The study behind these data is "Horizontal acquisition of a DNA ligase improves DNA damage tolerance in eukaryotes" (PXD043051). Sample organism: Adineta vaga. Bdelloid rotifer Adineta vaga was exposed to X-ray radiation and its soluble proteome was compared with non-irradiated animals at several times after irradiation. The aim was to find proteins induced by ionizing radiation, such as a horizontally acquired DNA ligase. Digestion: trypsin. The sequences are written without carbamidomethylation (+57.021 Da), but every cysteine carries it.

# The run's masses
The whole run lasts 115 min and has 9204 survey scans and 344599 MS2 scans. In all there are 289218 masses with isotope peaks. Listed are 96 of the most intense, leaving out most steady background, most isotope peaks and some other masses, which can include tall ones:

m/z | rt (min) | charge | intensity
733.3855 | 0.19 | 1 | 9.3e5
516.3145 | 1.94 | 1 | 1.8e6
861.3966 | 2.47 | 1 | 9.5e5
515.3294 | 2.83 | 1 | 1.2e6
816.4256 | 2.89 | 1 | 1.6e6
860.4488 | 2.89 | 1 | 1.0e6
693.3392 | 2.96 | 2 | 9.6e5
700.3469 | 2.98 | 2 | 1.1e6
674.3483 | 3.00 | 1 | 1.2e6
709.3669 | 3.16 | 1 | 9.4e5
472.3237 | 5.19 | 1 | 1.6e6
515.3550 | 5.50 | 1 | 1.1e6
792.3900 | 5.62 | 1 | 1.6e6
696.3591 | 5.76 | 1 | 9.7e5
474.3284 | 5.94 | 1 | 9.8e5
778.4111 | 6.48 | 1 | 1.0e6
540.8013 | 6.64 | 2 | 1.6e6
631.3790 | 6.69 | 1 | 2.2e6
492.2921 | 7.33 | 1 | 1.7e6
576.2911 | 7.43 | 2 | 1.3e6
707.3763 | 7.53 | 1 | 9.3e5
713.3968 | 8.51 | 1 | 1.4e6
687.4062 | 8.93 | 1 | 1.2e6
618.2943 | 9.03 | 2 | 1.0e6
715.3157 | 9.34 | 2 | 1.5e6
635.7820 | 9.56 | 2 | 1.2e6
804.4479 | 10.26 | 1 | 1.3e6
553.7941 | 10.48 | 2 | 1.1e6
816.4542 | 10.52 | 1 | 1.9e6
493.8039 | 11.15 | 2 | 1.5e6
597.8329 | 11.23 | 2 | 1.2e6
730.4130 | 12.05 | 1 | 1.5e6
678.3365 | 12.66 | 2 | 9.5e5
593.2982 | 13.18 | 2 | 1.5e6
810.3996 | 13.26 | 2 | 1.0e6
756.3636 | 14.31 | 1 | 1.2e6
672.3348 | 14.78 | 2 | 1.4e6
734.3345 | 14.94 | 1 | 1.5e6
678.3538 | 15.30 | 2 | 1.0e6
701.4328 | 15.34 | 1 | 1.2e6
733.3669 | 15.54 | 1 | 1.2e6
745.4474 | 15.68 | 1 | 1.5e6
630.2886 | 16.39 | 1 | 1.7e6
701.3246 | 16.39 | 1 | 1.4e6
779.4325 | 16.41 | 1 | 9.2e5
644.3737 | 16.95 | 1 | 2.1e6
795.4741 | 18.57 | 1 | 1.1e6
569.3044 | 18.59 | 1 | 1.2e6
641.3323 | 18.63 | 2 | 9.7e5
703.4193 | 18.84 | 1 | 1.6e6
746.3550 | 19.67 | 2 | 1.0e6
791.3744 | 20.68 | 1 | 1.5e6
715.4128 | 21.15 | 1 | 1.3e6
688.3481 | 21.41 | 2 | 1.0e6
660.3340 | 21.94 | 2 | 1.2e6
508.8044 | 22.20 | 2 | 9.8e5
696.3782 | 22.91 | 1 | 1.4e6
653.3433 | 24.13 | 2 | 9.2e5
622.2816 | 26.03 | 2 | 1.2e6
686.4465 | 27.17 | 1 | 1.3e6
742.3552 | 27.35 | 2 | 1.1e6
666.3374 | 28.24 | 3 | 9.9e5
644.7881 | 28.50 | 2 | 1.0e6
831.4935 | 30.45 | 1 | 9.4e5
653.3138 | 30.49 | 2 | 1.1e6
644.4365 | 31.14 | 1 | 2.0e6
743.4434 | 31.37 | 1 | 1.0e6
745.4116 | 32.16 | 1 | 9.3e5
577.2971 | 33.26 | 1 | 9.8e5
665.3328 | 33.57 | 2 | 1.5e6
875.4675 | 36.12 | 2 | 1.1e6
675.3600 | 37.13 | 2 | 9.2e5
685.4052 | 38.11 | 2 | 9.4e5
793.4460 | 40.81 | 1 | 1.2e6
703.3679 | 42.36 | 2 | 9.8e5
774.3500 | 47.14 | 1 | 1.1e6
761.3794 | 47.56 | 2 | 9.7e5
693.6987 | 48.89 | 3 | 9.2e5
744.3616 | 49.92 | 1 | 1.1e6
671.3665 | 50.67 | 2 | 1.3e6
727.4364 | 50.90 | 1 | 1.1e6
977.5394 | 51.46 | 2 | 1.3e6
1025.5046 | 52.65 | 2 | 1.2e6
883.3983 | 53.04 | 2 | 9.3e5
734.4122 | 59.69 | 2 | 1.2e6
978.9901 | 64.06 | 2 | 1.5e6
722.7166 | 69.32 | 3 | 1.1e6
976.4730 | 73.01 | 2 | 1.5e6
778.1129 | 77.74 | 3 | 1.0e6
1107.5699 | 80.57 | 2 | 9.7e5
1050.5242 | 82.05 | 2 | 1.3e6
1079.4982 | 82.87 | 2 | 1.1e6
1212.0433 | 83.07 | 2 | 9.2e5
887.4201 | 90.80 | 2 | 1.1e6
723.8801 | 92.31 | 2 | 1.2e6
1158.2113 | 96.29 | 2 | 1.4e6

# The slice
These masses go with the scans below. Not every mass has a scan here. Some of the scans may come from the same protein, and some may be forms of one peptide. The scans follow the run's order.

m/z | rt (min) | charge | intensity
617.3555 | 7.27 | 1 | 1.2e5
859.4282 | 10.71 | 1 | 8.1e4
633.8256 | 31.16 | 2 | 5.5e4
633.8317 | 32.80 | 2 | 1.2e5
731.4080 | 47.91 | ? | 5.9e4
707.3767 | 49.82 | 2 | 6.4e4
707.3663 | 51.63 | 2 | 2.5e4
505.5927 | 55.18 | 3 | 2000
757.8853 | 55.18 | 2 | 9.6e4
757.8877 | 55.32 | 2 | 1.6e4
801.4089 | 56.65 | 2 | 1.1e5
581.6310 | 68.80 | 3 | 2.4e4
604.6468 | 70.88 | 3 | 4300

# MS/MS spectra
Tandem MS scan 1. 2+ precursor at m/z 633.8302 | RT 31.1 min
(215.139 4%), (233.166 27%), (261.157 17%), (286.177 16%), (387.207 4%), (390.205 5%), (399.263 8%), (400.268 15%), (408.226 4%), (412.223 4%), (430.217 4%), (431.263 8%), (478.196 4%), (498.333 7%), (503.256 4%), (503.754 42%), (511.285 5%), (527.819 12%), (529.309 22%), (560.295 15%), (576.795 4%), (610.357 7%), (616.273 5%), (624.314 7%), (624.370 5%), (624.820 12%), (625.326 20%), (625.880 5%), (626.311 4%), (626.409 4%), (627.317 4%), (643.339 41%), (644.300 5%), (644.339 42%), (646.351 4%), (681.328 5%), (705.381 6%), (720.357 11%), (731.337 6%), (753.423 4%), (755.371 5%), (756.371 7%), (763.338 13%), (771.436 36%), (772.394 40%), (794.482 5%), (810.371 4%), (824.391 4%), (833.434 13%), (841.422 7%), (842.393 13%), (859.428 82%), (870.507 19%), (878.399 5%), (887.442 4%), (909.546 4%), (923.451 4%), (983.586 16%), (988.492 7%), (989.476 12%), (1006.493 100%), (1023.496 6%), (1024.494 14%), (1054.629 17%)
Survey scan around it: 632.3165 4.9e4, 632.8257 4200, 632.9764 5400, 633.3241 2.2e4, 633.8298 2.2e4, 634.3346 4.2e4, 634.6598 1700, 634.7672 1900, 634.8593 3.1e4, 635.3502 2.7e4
Match: FLFSQDERPK [moderate, 70%]; FIFSQDERPK [very weak, 30%]
Leucine and isoleucine cannot be told apart here.
Fragment annotation (best match):
1006.49 y8
859.43 y7
503.75 y8++
644.34 y5
772.39 y6
233.17 a2
529.31 y4
625.33 prec-NH3++
261.16 b2
400.27 y3
560.30 y9++
842.39 y7-NH3
624.82 prec-H2O++
989.48 y8-NH3
988.49 y8-H2O
841.42 y7-H2O
1023.50 b8
755.37 y6-NH3
627.32 y5-NH3
478.20 int(FSQD)
408.23 b3
430.22 y7++

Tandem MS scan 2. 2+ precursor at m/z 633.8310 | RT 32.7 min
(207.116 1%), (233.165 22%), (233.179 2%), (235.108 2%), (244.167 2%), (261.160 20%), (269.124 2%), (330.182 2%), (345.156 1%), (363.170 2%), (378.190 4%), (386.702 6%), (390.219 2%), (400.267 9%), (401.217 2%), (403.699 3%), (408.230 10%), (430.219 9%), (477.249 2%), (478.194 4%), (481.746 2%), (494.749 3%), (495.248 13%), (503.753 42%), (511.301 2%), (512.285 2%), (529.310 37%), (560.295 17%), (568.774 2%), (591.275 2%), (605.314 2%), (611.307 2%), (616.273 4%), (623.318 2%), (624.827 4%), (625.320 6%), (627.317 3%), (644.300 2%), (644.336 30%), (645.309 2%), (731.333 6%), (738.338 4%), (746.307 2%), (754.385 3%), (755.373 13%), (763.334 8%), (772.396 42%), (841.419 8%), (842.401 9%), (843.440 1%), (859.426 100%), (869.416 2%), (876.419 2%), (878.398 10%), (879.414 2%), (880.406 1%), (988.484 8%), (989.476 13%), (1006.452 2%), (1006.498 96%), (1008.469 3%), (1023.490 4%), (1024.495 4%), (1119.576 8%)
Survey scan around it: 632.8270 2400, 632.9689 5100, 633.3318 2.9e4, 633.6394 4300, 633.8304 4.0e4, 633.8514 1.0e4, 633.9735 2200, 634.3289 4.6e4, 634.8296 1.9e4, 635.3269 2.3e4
Match: FLFSQDERPK [moderate, 70%]; FIFSQDERPK [very weak, 30%]
Leucine and isoleucine cannot be told apart here.
Fragment annotation (best match):
859.43 y7
1006.50 y8
772.40 y6
503.75 y8++
529.31 y4
644.34 y5
233.17 a2
261.16 b2
560.30 y9++
755.37 y6-NH3
989.48 y8-NH3
408.23 b3
430.22 y7++
842.40 y7-NH3
400.27 y3
988.48 y8-H2O
841.42 y7-H2O
1119.58 y9
625.32 prec-NH3++
386.70 y6++
624.83 prec-H2O++
738.34 b6
1024.50 b8 13C
378.19 y6-NH3++
478.19 int(FSQD)
1023.49 b8
754.39 y6-H2O
627.32 y5-NH3
494.75 y8-H2O++
1006.45 b8-NH3
235.11 int(FS)
512.29 y4-NH3
244.17 y2
477.25 b4-H2O
605.31 b5-H2O
390.22 b3-H2O
363.17 int(FSQ)
511.30 y4-H2O
623.32 b5
345.16 int(FSQ-H2O)

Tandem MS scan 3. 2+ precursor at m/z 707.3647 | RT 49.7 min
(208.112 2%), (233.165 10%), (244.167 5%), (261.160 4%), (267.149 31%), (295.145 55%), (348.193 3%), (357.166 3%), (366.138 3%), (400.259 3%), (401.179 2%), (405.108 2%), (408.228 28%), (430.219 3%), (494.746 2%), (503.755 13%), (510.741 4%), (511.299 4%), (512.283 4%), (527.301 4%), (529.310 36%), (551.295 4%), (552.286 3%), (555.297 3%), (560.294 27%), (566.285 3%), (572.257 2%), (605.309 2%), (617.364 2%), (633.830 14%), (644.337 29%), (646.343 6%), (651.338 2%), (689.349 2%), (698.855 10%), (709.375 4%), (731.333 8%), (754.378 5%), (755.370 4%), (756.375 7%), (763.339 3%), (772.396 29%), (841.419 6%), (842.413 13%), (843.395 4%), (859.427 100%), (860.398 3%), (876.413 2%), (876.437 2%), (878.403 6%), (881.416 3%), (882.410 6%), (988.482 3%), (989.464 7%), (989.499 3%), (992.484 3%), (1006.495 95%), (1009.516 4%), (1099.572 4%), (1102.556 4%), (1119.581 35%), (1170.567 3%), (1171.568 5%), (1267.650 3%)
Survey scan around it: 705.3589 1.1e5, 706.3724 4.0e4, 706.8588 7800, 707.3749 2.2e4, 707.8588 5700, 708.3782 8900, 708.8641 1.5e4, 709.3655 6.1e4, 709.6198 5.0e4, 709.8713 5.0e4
Match: FFLFSQDERPK [moderate, 70%]; FFIFSQDERPK [very weak, 30%]
Leucine and isoleucine cannot be told apart here.
Fragment annotation (best match):
859.43 y7
1006.50 y8
295.15 b2
529.31 y4
1119.58 y9
267.15 a2
644.34 y5
772.40 y6
408.23 b3
560.29 y9++
633.83 y10++
503.76 y8++
233.17 int(FL-CO)
698.86 prec-NH3++
989.46 y8-NH3
841.42 y7-H2O
244.17 y2
754.38 y6-H2O
1102.56 y9-NH3
511.30 y4-H2O
527.30 a4
551.30 y9-H2O++
755.37 y6-NH3
512.28 y4-NH3
261.16 int(FL)
348.19 int(LFS)
555.30 b4
430.22 y7++
1170.57 b9
988.48 y8-H2O
494.75 y8-H2O++
401.18 int(DER)

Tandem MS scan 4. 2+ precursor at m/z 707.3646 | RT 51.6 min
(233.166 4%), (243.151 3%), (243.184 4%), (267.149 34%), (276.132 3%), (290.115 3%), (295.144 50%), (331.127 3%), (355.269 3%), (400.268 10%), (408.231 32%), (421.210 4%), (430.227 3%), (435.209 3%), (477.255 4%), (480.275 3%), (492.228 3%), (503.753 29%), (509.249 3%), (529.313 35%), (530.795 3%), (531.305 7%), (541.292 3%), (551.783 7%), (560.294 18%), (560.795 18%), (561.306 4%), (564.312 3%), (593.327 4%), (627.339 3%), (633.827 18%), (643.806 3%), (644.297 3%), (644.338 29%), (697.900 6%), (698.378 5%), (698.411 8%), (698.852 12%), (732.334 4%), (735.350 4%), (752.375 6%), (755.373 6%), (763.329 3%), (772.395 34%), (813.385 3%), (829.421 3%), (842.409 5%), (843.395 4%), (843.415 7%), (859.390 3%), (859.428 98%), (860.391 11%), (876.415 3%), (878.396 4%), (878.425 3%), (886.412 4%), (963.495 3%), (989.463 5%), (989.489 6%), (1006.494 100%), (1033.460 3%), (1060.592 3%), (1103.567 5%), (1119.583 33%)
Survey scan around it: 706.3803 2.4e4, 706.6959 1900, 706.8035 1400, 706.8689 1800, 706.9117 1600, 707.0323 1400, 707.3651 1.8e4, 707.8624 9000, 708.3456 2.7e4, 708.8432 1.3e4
Match: FFLFSQDERPK [moderate, 70%]; FFIFSQDERPK [very weak, 30%]
Leucine and isoleucine cannot be told apart here.
Fragment annotation (best match):
1006.49 y8
859.43 y7
295.14 b2
529.31 y4
267.15 a2
772.40 y6
1119.58 y9
408.23 b3
644.34 y5
503.75 y8++
633.83 y10++
560.80 y9++ 13C
560.29 y9++
698.85 prec-NH3++
400.27 y3
551.78 y9-NH3++
752.38 b6-H2O
755.37 y6-NH3
989.46 y8-NH3
842.41 y7-NH3
421.21 y7-H2O++
331.13 int(SQD)

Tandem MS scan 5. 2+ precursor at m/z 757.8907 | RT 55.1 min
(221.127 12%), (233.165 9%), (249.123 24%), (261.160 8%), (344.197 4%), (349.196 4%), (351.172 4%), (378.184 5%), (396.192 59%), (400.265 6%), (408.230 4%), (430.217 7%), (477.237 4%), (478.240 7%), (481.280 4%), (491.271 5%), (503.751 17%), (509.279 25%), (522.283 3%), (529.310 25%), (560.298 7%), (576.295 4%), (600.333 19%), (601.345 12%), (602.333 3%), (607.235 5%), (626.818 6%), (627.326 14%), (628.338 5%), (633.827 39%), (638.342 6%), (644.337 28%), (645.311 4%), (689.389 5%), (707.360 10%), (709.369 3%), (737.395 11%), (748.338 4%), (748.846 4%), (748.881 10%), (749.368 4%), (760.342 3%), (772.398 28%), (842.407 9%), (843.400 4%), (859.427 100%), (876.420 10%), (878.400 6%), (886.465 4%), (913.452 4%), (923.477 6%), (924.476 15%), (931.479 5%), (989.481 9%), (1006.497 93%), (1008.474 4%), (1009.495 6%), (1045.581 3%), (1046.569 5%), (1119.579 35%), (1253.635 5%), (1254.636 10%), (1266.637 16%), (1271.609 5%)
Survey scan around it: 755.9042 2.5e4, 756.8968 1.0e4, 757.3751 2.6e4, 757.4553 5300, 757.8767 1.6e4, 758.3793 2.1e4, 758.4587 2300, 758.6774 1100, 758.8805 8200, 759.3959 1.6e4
Match: TFFLFSQDERPK [very strong, 99%]
Fragment annotation:
859.43 y7
1006.50 y8
396.19 b3
633.83 y10++
1119.58 y9
644.34 y5
772.40 y6
509.28 b4
529.31 y4
249.12 b2
503.75 y8++
1266.64 y10
221.13 a2
707.36 y11++
748.88 prec-H2O++
842.41 y7-NH3
233.17 int(FL-CO)
261.16 int(FL)
430.22 y7++
560.30 y9++
400.27 y3
491.27 b4-H2O
1271.61 b10
378.18 b3-H2O
749.37 prec-NH3++
481.28 a4
408.23 int(FFL)

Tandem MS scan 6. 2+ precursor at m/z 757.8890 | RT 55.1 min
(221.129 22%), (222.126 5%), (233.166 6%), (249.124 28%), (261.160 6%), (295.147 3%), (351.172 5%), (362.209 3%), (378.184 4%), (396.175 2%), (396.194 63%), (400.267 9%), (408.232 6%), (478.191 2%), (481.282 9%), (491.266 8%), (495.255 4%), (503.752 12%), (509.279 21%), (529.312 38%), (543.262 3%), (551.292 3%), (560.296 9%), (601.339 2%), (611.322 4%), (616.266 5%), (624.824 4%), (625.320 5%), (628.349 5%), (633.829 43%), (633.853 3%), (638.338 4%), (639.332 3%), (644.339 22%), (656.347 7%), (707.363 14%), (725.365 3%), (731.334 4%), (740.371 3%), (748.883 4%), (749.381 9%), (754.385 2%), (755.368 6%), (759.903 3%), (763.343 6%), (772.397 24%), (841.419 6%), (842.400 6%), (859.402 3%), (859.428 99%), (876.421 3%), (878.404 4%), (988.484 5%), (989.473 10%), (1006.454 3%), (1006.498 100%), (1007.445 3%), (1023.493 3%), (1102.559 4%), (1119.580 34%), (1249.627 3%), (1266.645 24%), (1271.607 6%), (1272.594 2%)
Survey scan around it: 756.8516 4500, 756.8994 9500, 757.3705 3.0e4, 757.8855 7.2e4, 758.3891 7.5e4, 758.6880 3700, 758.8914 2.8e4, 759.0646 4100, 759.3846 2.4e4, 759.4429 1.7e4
Same precursor as scan 5 and at about the same time. The peaks in common include that scan's y7, y8, y8++, y9, y9++, y10, y10++ and y11++.
Match: TFFLFSQDERPK [very strong, 99%]
Fragment annotation:
1006.50 y8
859.43 y7
396.19 b3
633.83 y10++
529.31 y4
1119.58 y9
249.12 b2
1266.65 y10
772.40 y6
644.34 y5
221.13 a2
509.28 b4
707.36 y11++
503.75 y8++
989.47 y8-NH3
400.27 y3
560.30 y9++
749.38 prec-NH3++
481.28 a4
491.27 b4-H2O
656.35 b5
755.37 y6-NH3
841.42 y7-H2O
842.40 y7-NH3
1271.61 b10
261.16 int(FL)
408.23 int(FFL)
233.17 int(FL-CO)
988.48 y8-H2O
625.32 y10-NH3++
628.35 a5
748.88 prec-H2O++
378.18 b3-H2O
624.82 y10-H2O++
638.34 b5-H2O
1102.56 y9-NH3
551.29 y9-H2O++
1249.63 y10-NH3
725.37 b6-H2O
295.15 int(FF)
478.19 int(FSQD)
754.39 y6-H2O

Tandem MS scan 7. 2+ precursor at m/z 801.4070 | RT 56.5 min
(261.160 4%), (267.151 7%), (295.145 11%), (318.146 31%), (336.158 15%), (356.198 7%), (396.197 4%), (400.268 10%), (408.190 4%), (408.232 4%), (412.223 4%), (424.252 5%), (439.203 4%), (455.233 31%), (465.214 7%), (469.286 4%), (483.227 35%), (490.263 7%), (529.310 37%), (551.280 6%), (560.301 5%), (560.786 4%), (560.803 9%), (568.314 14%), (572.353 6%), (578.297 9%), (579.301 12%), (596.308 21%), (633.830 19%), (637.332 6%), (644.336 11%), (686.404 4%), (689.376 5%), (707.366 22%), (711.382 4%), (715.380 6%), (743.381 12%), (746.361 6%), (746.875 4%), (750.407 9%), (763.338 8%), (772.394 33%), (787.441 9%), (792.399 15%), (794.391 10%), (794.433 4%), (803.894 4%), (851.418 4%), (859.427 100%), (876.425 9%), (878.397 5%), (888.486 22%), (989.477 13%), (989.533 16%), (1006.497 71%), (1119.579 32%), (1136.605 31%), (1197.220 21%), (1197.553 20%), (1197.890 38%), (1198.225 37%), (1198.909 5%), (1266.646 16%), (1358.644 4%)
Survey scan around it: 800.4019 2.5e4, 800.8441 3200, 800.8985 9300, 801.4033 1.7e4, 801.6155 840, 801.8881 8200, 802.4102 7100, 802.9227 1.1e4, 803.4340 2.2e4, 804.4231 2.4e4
Against scan 5, the neutral mass is about 87.03 Da heavier. The peaks in common include that scan's y6, y7, y8, y9, y9++, y10, y10++ and y11++. Shifted by that mass: scan 5's b2 to 336.16 (b3 here), b3 to 483.23 (b4 here), b4 to 596.31 (b5 here), b10 to 1358.64 (b11 here).
Match: STFFLFSQDERPK [very strong, 99%]
Fragment annotation:
859.43 y7
1006.50 y8
529.31 y4
483.23 b4
772.39 y6
1119.58 y9
455.23 a4
318.15 b3-H2O
707.37 y11++
596.31 b5
633.83 y10++
1266.65 y10
792.40 prec-H2O++
336.16 b3
568.31 a5
989.48 y8-NH3
743.38 b6
644.34 y5
295.15 int(FF)
400.27 y3
578.30 b5-H2O
465.21 b4-H2O
267.15 int(FF-CO)
715.38 a6
551.28 y9-H2O++
560.30 y9++
408.23 int(FFL)
261.16 int(FL)
1358.64 b11

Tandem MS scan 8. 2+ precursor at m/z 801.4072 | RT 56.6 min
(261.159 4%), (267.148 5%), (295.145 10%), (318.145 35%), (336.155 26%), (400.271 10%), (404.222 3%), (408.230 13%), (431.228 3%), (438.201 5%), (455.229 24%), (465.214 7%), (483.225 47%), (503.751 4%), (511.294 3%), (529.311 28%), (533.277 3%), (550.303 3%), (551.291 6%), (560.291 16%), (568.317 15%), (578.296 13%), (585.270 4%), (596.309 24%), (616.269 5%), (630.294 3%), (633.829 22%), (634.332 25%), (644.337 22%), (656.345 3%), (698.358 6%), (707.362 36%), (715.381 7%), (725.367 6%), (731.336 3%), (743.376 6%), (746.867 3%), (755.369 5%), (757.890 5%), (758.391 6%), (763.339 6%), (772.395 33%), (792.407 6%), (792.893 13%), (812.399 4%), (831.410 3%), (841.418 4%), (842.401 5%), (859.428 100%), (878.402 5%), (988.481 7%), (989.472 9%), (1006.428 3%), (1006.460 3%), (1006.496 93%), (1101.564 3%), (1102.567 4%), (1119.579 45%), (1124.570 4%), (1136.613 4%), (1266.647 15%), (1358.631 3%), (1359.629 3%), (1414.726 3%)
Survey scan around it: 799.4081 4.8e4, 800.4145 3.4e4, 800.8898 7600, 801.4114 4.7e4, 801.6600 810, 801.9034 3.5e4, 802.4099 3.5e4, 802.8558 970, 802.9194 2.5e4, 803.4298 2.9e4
The same precursor as scan 7 and at about the same time. Recurring here: that scan's y6, y7, y8, y9, y9++, y10, y10++ and y11++.
Match: STFFLFSQDERPK [very strong, 99%]
Fragment annotation:
859.43 y7
1006.50 y8
483.23 b4
1119.58 y9
707.36 y11++
318.15 b3-H2O
772.40 y6
529.31 y4
336.16 b3
634.33 y10++ 13C
455.23 a4
596.31 b5
644.34 y5
633.83 y10++
560.29 y9++
1266.65 y10
568.32 a5
792.89 prec-NH3++
578.30 b5-H2O
408.23 int(FFL)
400.27 y3
295.15 int(FF)
989.47 y8-NH3
715.38 a6
465.21 b4-H2O
988.48 y8-H2O
743.38 b6
698.36 y11-H2O++
725.37 b6-H2O
551.29 y9-H2O++
758.39 y12++ 13C
842.40 y7-NH3
757.89 y12++
267.15 int(FF-CO)
755.37 y6-NH3
841.42 y7-H2O
503.75 y8++
261.16 int(FL)
812.40 b7-H2O
1359.63 b11 13C
1358.63 b11
511.29 y4-H2O
1101.56 y9-H2O

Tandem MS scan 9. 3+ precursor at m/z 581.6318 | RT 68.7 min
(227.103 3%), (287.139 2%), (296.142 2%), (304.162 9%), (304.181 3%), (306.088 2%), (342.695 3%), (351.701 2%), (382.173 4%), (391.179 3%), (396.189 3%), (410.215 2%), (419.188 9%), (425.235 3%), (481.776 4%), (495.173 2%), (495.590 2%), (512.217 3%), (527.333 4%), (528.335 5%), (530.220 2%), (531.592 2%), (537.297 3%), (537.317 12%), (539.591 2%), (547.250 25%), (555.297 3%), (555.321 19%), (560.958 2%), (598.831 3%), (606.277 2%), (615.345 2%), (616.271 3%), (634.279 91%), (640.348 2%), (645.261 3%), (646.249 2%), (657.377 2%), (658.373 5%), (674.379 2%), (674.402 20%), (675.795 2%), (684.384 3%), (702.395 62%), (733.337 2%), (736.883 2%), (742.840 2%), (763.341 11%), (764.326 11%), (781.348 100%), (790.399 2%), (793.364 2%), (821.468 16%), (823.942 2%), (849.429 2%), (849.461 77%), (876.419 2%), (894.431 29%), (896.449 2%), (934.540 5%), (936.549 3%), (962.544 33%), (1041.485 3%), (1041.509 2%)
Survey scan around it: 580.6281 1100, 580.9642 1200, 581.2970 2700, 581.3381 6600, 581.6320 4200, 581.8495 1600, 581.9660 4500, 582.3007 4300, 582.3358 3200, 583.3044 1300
Match: RPLSTFFLFSQDER [very strong, 99%]
Fragment annotation:
781.35 y6
634.28 y5
849.46 b7
702.40 b6
962.54 b8
894.43 y7
547.25 y4
674.40 a6
555.32 b5
821.47 a7
537.32 b5-H2O
764.33 y6-NH3
763.34 y6-H2O
419.19 y3
304.16 y2
527.33 a5
382.17 y6-H2O++
481.78 b8++
616.27 y5-H2O
684.38 b6-H2O
425.24 b7++
342.70 b6-H2O++
396.19 int(TFF)
598.83 b10++
391.18 y6++
555.30 int(FFLF)
876.42 y7-H2O
530.22 y4-NH3
1041.51 y8
287.14 y2-NH3
351.70 b6++

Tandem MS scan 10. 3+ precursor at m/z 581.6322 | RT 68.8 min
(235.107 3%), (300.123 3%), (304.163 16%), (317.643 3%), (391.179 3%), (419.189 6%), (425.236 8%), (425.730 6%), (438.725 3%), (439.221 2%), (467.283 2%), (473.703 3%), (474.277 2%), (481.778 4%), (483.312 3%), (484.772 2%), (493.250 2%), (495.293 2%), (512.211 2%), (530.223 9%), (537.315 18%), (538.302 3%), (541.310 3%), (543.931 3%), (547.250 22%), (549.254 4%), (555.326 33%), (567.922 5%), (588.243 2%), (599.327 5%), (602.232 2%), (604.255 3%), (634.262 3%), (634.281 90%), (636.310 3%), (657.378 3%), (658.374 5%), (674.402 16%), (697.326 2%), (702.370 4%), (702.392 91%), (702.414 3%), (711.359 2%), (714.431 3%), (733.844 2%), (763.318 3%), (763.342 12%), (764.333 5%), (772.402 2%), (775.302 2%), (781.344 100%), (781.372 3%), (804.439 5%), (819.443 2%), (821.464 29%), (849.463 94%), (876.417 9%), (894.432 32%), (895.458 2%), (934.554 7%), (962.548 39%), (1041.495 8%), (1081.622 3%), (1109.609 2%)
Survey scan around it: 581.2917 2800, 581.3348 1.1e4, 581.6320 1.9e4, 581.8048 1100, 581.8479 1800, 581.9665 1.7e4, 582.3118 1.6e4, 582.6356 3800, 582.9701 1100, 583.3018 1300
Same precursor as scan 9 and at about the same time. Shared peaks include that scan's y2, y3, y4, y5, y6, y6++, y7 and y8.
Match: RPLSTFFLFSQDER [very strong, 99%]
Fragment annotation:
781.34 y6
849.46 b7
702.39 b6
634.28 y5
962.55 b8
555.33 b5
894.43 y7
821.46 a7
547.25 y4
537.32 b5-H2O
304.16 y2
674.40 a6
763.34 y6-H2O
530.22 y4-NH3
876.42 y7-H2O
425.24 b7++
1041.50 y8
934.55 a8
419.19 y3
481.78 b8++
235.11 int(FS)
636.31 y10-H2O++
317.64 y5++
538.30 b5-NH3
1081.62 a9
391.18 y6++
711.36 b12-H2O++
1109.61 b9

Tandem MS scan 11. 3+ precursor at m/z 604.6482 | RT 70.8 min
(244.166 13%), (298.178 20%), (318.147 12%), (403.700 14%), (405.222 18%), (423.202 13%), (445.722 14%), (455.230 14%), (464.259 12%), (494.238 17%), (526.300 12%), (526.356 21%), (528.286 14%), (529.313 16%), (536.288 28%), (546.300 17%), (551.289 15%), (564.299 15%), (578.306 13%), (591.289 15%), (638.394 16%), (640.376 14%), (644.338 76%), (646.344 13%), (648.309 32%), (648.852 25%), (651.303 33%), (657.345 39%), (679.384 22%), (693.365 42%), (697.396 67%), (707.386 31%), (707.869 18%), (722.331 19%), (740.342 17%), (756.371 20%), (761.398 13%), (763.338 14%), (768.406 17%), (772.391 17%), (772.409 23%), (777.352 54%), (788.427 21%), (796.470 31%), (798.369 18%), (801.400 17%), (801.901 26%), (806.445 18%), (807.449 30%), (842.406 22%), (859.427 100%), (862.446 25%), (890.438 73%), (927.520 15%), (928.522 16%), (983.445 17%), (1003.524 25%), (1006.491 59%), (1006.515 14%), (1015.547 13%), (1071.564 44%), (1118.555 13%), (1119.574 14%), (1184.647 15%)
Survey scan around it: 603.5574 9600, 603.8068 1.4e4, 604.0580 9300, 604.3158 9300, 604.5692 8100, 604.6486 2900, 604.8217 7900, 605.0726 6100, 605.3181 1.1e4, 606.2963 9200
Against scan 8, the neutral mass is about 210.12 Da heavier. Recurring here: that scan's y4, y5, y6, y7, y8 and y9. Shifted by that mass: that scan's b4 to 693.37 (b6 here), b5 to 806.45 (b7 here).
Match: PLSTFFLFSQDERPK [very strong, 99%]
Fragment annotation:
859.43 y7
644.34 y5
1006.49 y8
693.37 b6
801.90 y13++ 13C
842.41 y7-NH3
788.43 b7-H2O
298.18 b3
806.45 b7
772.39 y6
546.30 b5
801.40 y13++
529.31 y4
551.29 y9-H2O++
528.29 b5-H2O
1119.57 y9
244.17 y2

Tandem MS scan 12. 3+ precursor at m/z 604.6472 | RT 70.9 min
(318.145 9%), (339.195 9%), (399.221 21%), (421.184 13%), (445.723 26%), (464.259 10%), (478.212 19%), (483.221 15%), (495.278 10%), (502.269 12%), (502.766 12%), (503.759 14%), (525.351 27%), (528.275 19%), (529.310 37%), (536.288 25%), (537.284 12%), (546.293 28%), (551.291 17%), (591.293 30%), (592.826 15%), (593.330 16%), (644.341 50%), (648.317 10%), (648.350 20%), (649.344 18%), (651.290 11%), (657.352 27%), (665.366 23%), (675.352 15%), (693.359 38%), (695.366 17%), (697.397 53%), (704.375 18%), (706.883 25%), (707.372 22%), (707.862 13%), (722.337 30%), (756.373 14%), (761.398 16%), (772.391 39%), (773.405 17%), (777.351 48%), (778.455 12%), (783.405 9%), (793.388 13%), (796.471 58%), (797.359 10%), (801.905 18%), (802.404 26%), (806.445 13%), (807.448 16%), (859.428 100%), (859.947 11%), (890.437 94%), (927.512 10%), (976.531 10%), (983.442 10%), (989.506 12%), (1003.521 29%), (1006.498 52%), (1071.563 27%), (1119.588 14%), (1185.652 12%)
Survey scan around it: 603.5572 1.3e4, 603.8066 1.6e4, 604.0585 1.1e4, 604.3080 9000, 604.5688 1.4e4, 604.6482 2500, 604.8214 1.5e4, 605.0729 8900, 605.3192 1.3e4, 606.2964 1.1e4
The same precursor as scan 11 and at about the same time. Recurring here: that scan's b6, b7, y4, y5, y6, y7, y8 and y9.
Match: PLSTFFLFSQDERPK [very strong, 99%]
Fragment annotation:
859.43 y7
1006.50 y8
644.34 y5
772.39 y6
693.36 b6
529.31 y4
546.29 b5
665.37 a6
707.37 y11++
399.22 b4
528.28 b5-H2O
551.29 y9-H2O++
483.22 int(STFF)
675.35 b6-H2O
503.76 y8++
1119.59 y9
806.45 b7
778.46 a7

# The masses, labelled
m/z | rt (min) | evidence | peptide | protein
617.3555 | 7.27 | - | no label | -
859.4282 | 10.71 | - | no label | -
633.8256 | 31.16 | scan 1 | FLFSQDERPK (I or L uncertain) | HMG box domain-containing protein (A0A814B2E9)
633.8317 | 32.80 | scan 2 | FLFSQDERPK (I or L uncertain) | HMG box domain-containing protein (A0A814B2E9)
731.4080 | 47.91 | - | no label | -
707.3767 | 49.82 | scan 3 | FFLFSQDERPK (I or L uncertain) | HMG box domain-containing protein (A0A814B2E9)
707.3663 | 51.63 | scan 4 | FFLFSQDERPK (I or L uncertain) | HMG box domain-containing protein (A0A814B2E9)
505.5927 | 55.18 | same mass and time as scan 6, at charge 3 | TFFLFSQDERPK | HMG box domain-containing protein (A0A814B2E9)
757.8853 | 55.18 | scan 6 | TFFLFSQDERPK | HMG box domain-containing protein (A0A814B2E9)
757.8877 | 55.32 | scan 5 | TFFLFSQDERPK | HMG box domain-containing protein (A0A814B2E9)
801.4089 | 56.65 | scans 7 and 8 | STFFLFSQDERPK | HMG box domain-containing protein (A0A814B2E9)
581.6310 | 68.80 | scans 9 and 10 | RPLSTFFLFSQDER | HMG box domain-containing protein (A0A814B2E9)
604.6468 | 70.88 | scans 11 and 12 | PLSTFFLFSQDERPK | HMG box domain-containing protein (A0A814B2E9)

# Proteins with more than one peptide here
- Scans 1, 2, 3, 4, 5, 6, 7, 8, 9, 10, 11 and 12: 6 peptides of HMG box domain-containing protein (JYZ213_LOCUS11739, A0A814B2E9, Adineta steineri). These scans cover residues 16-31 of its 299 residues.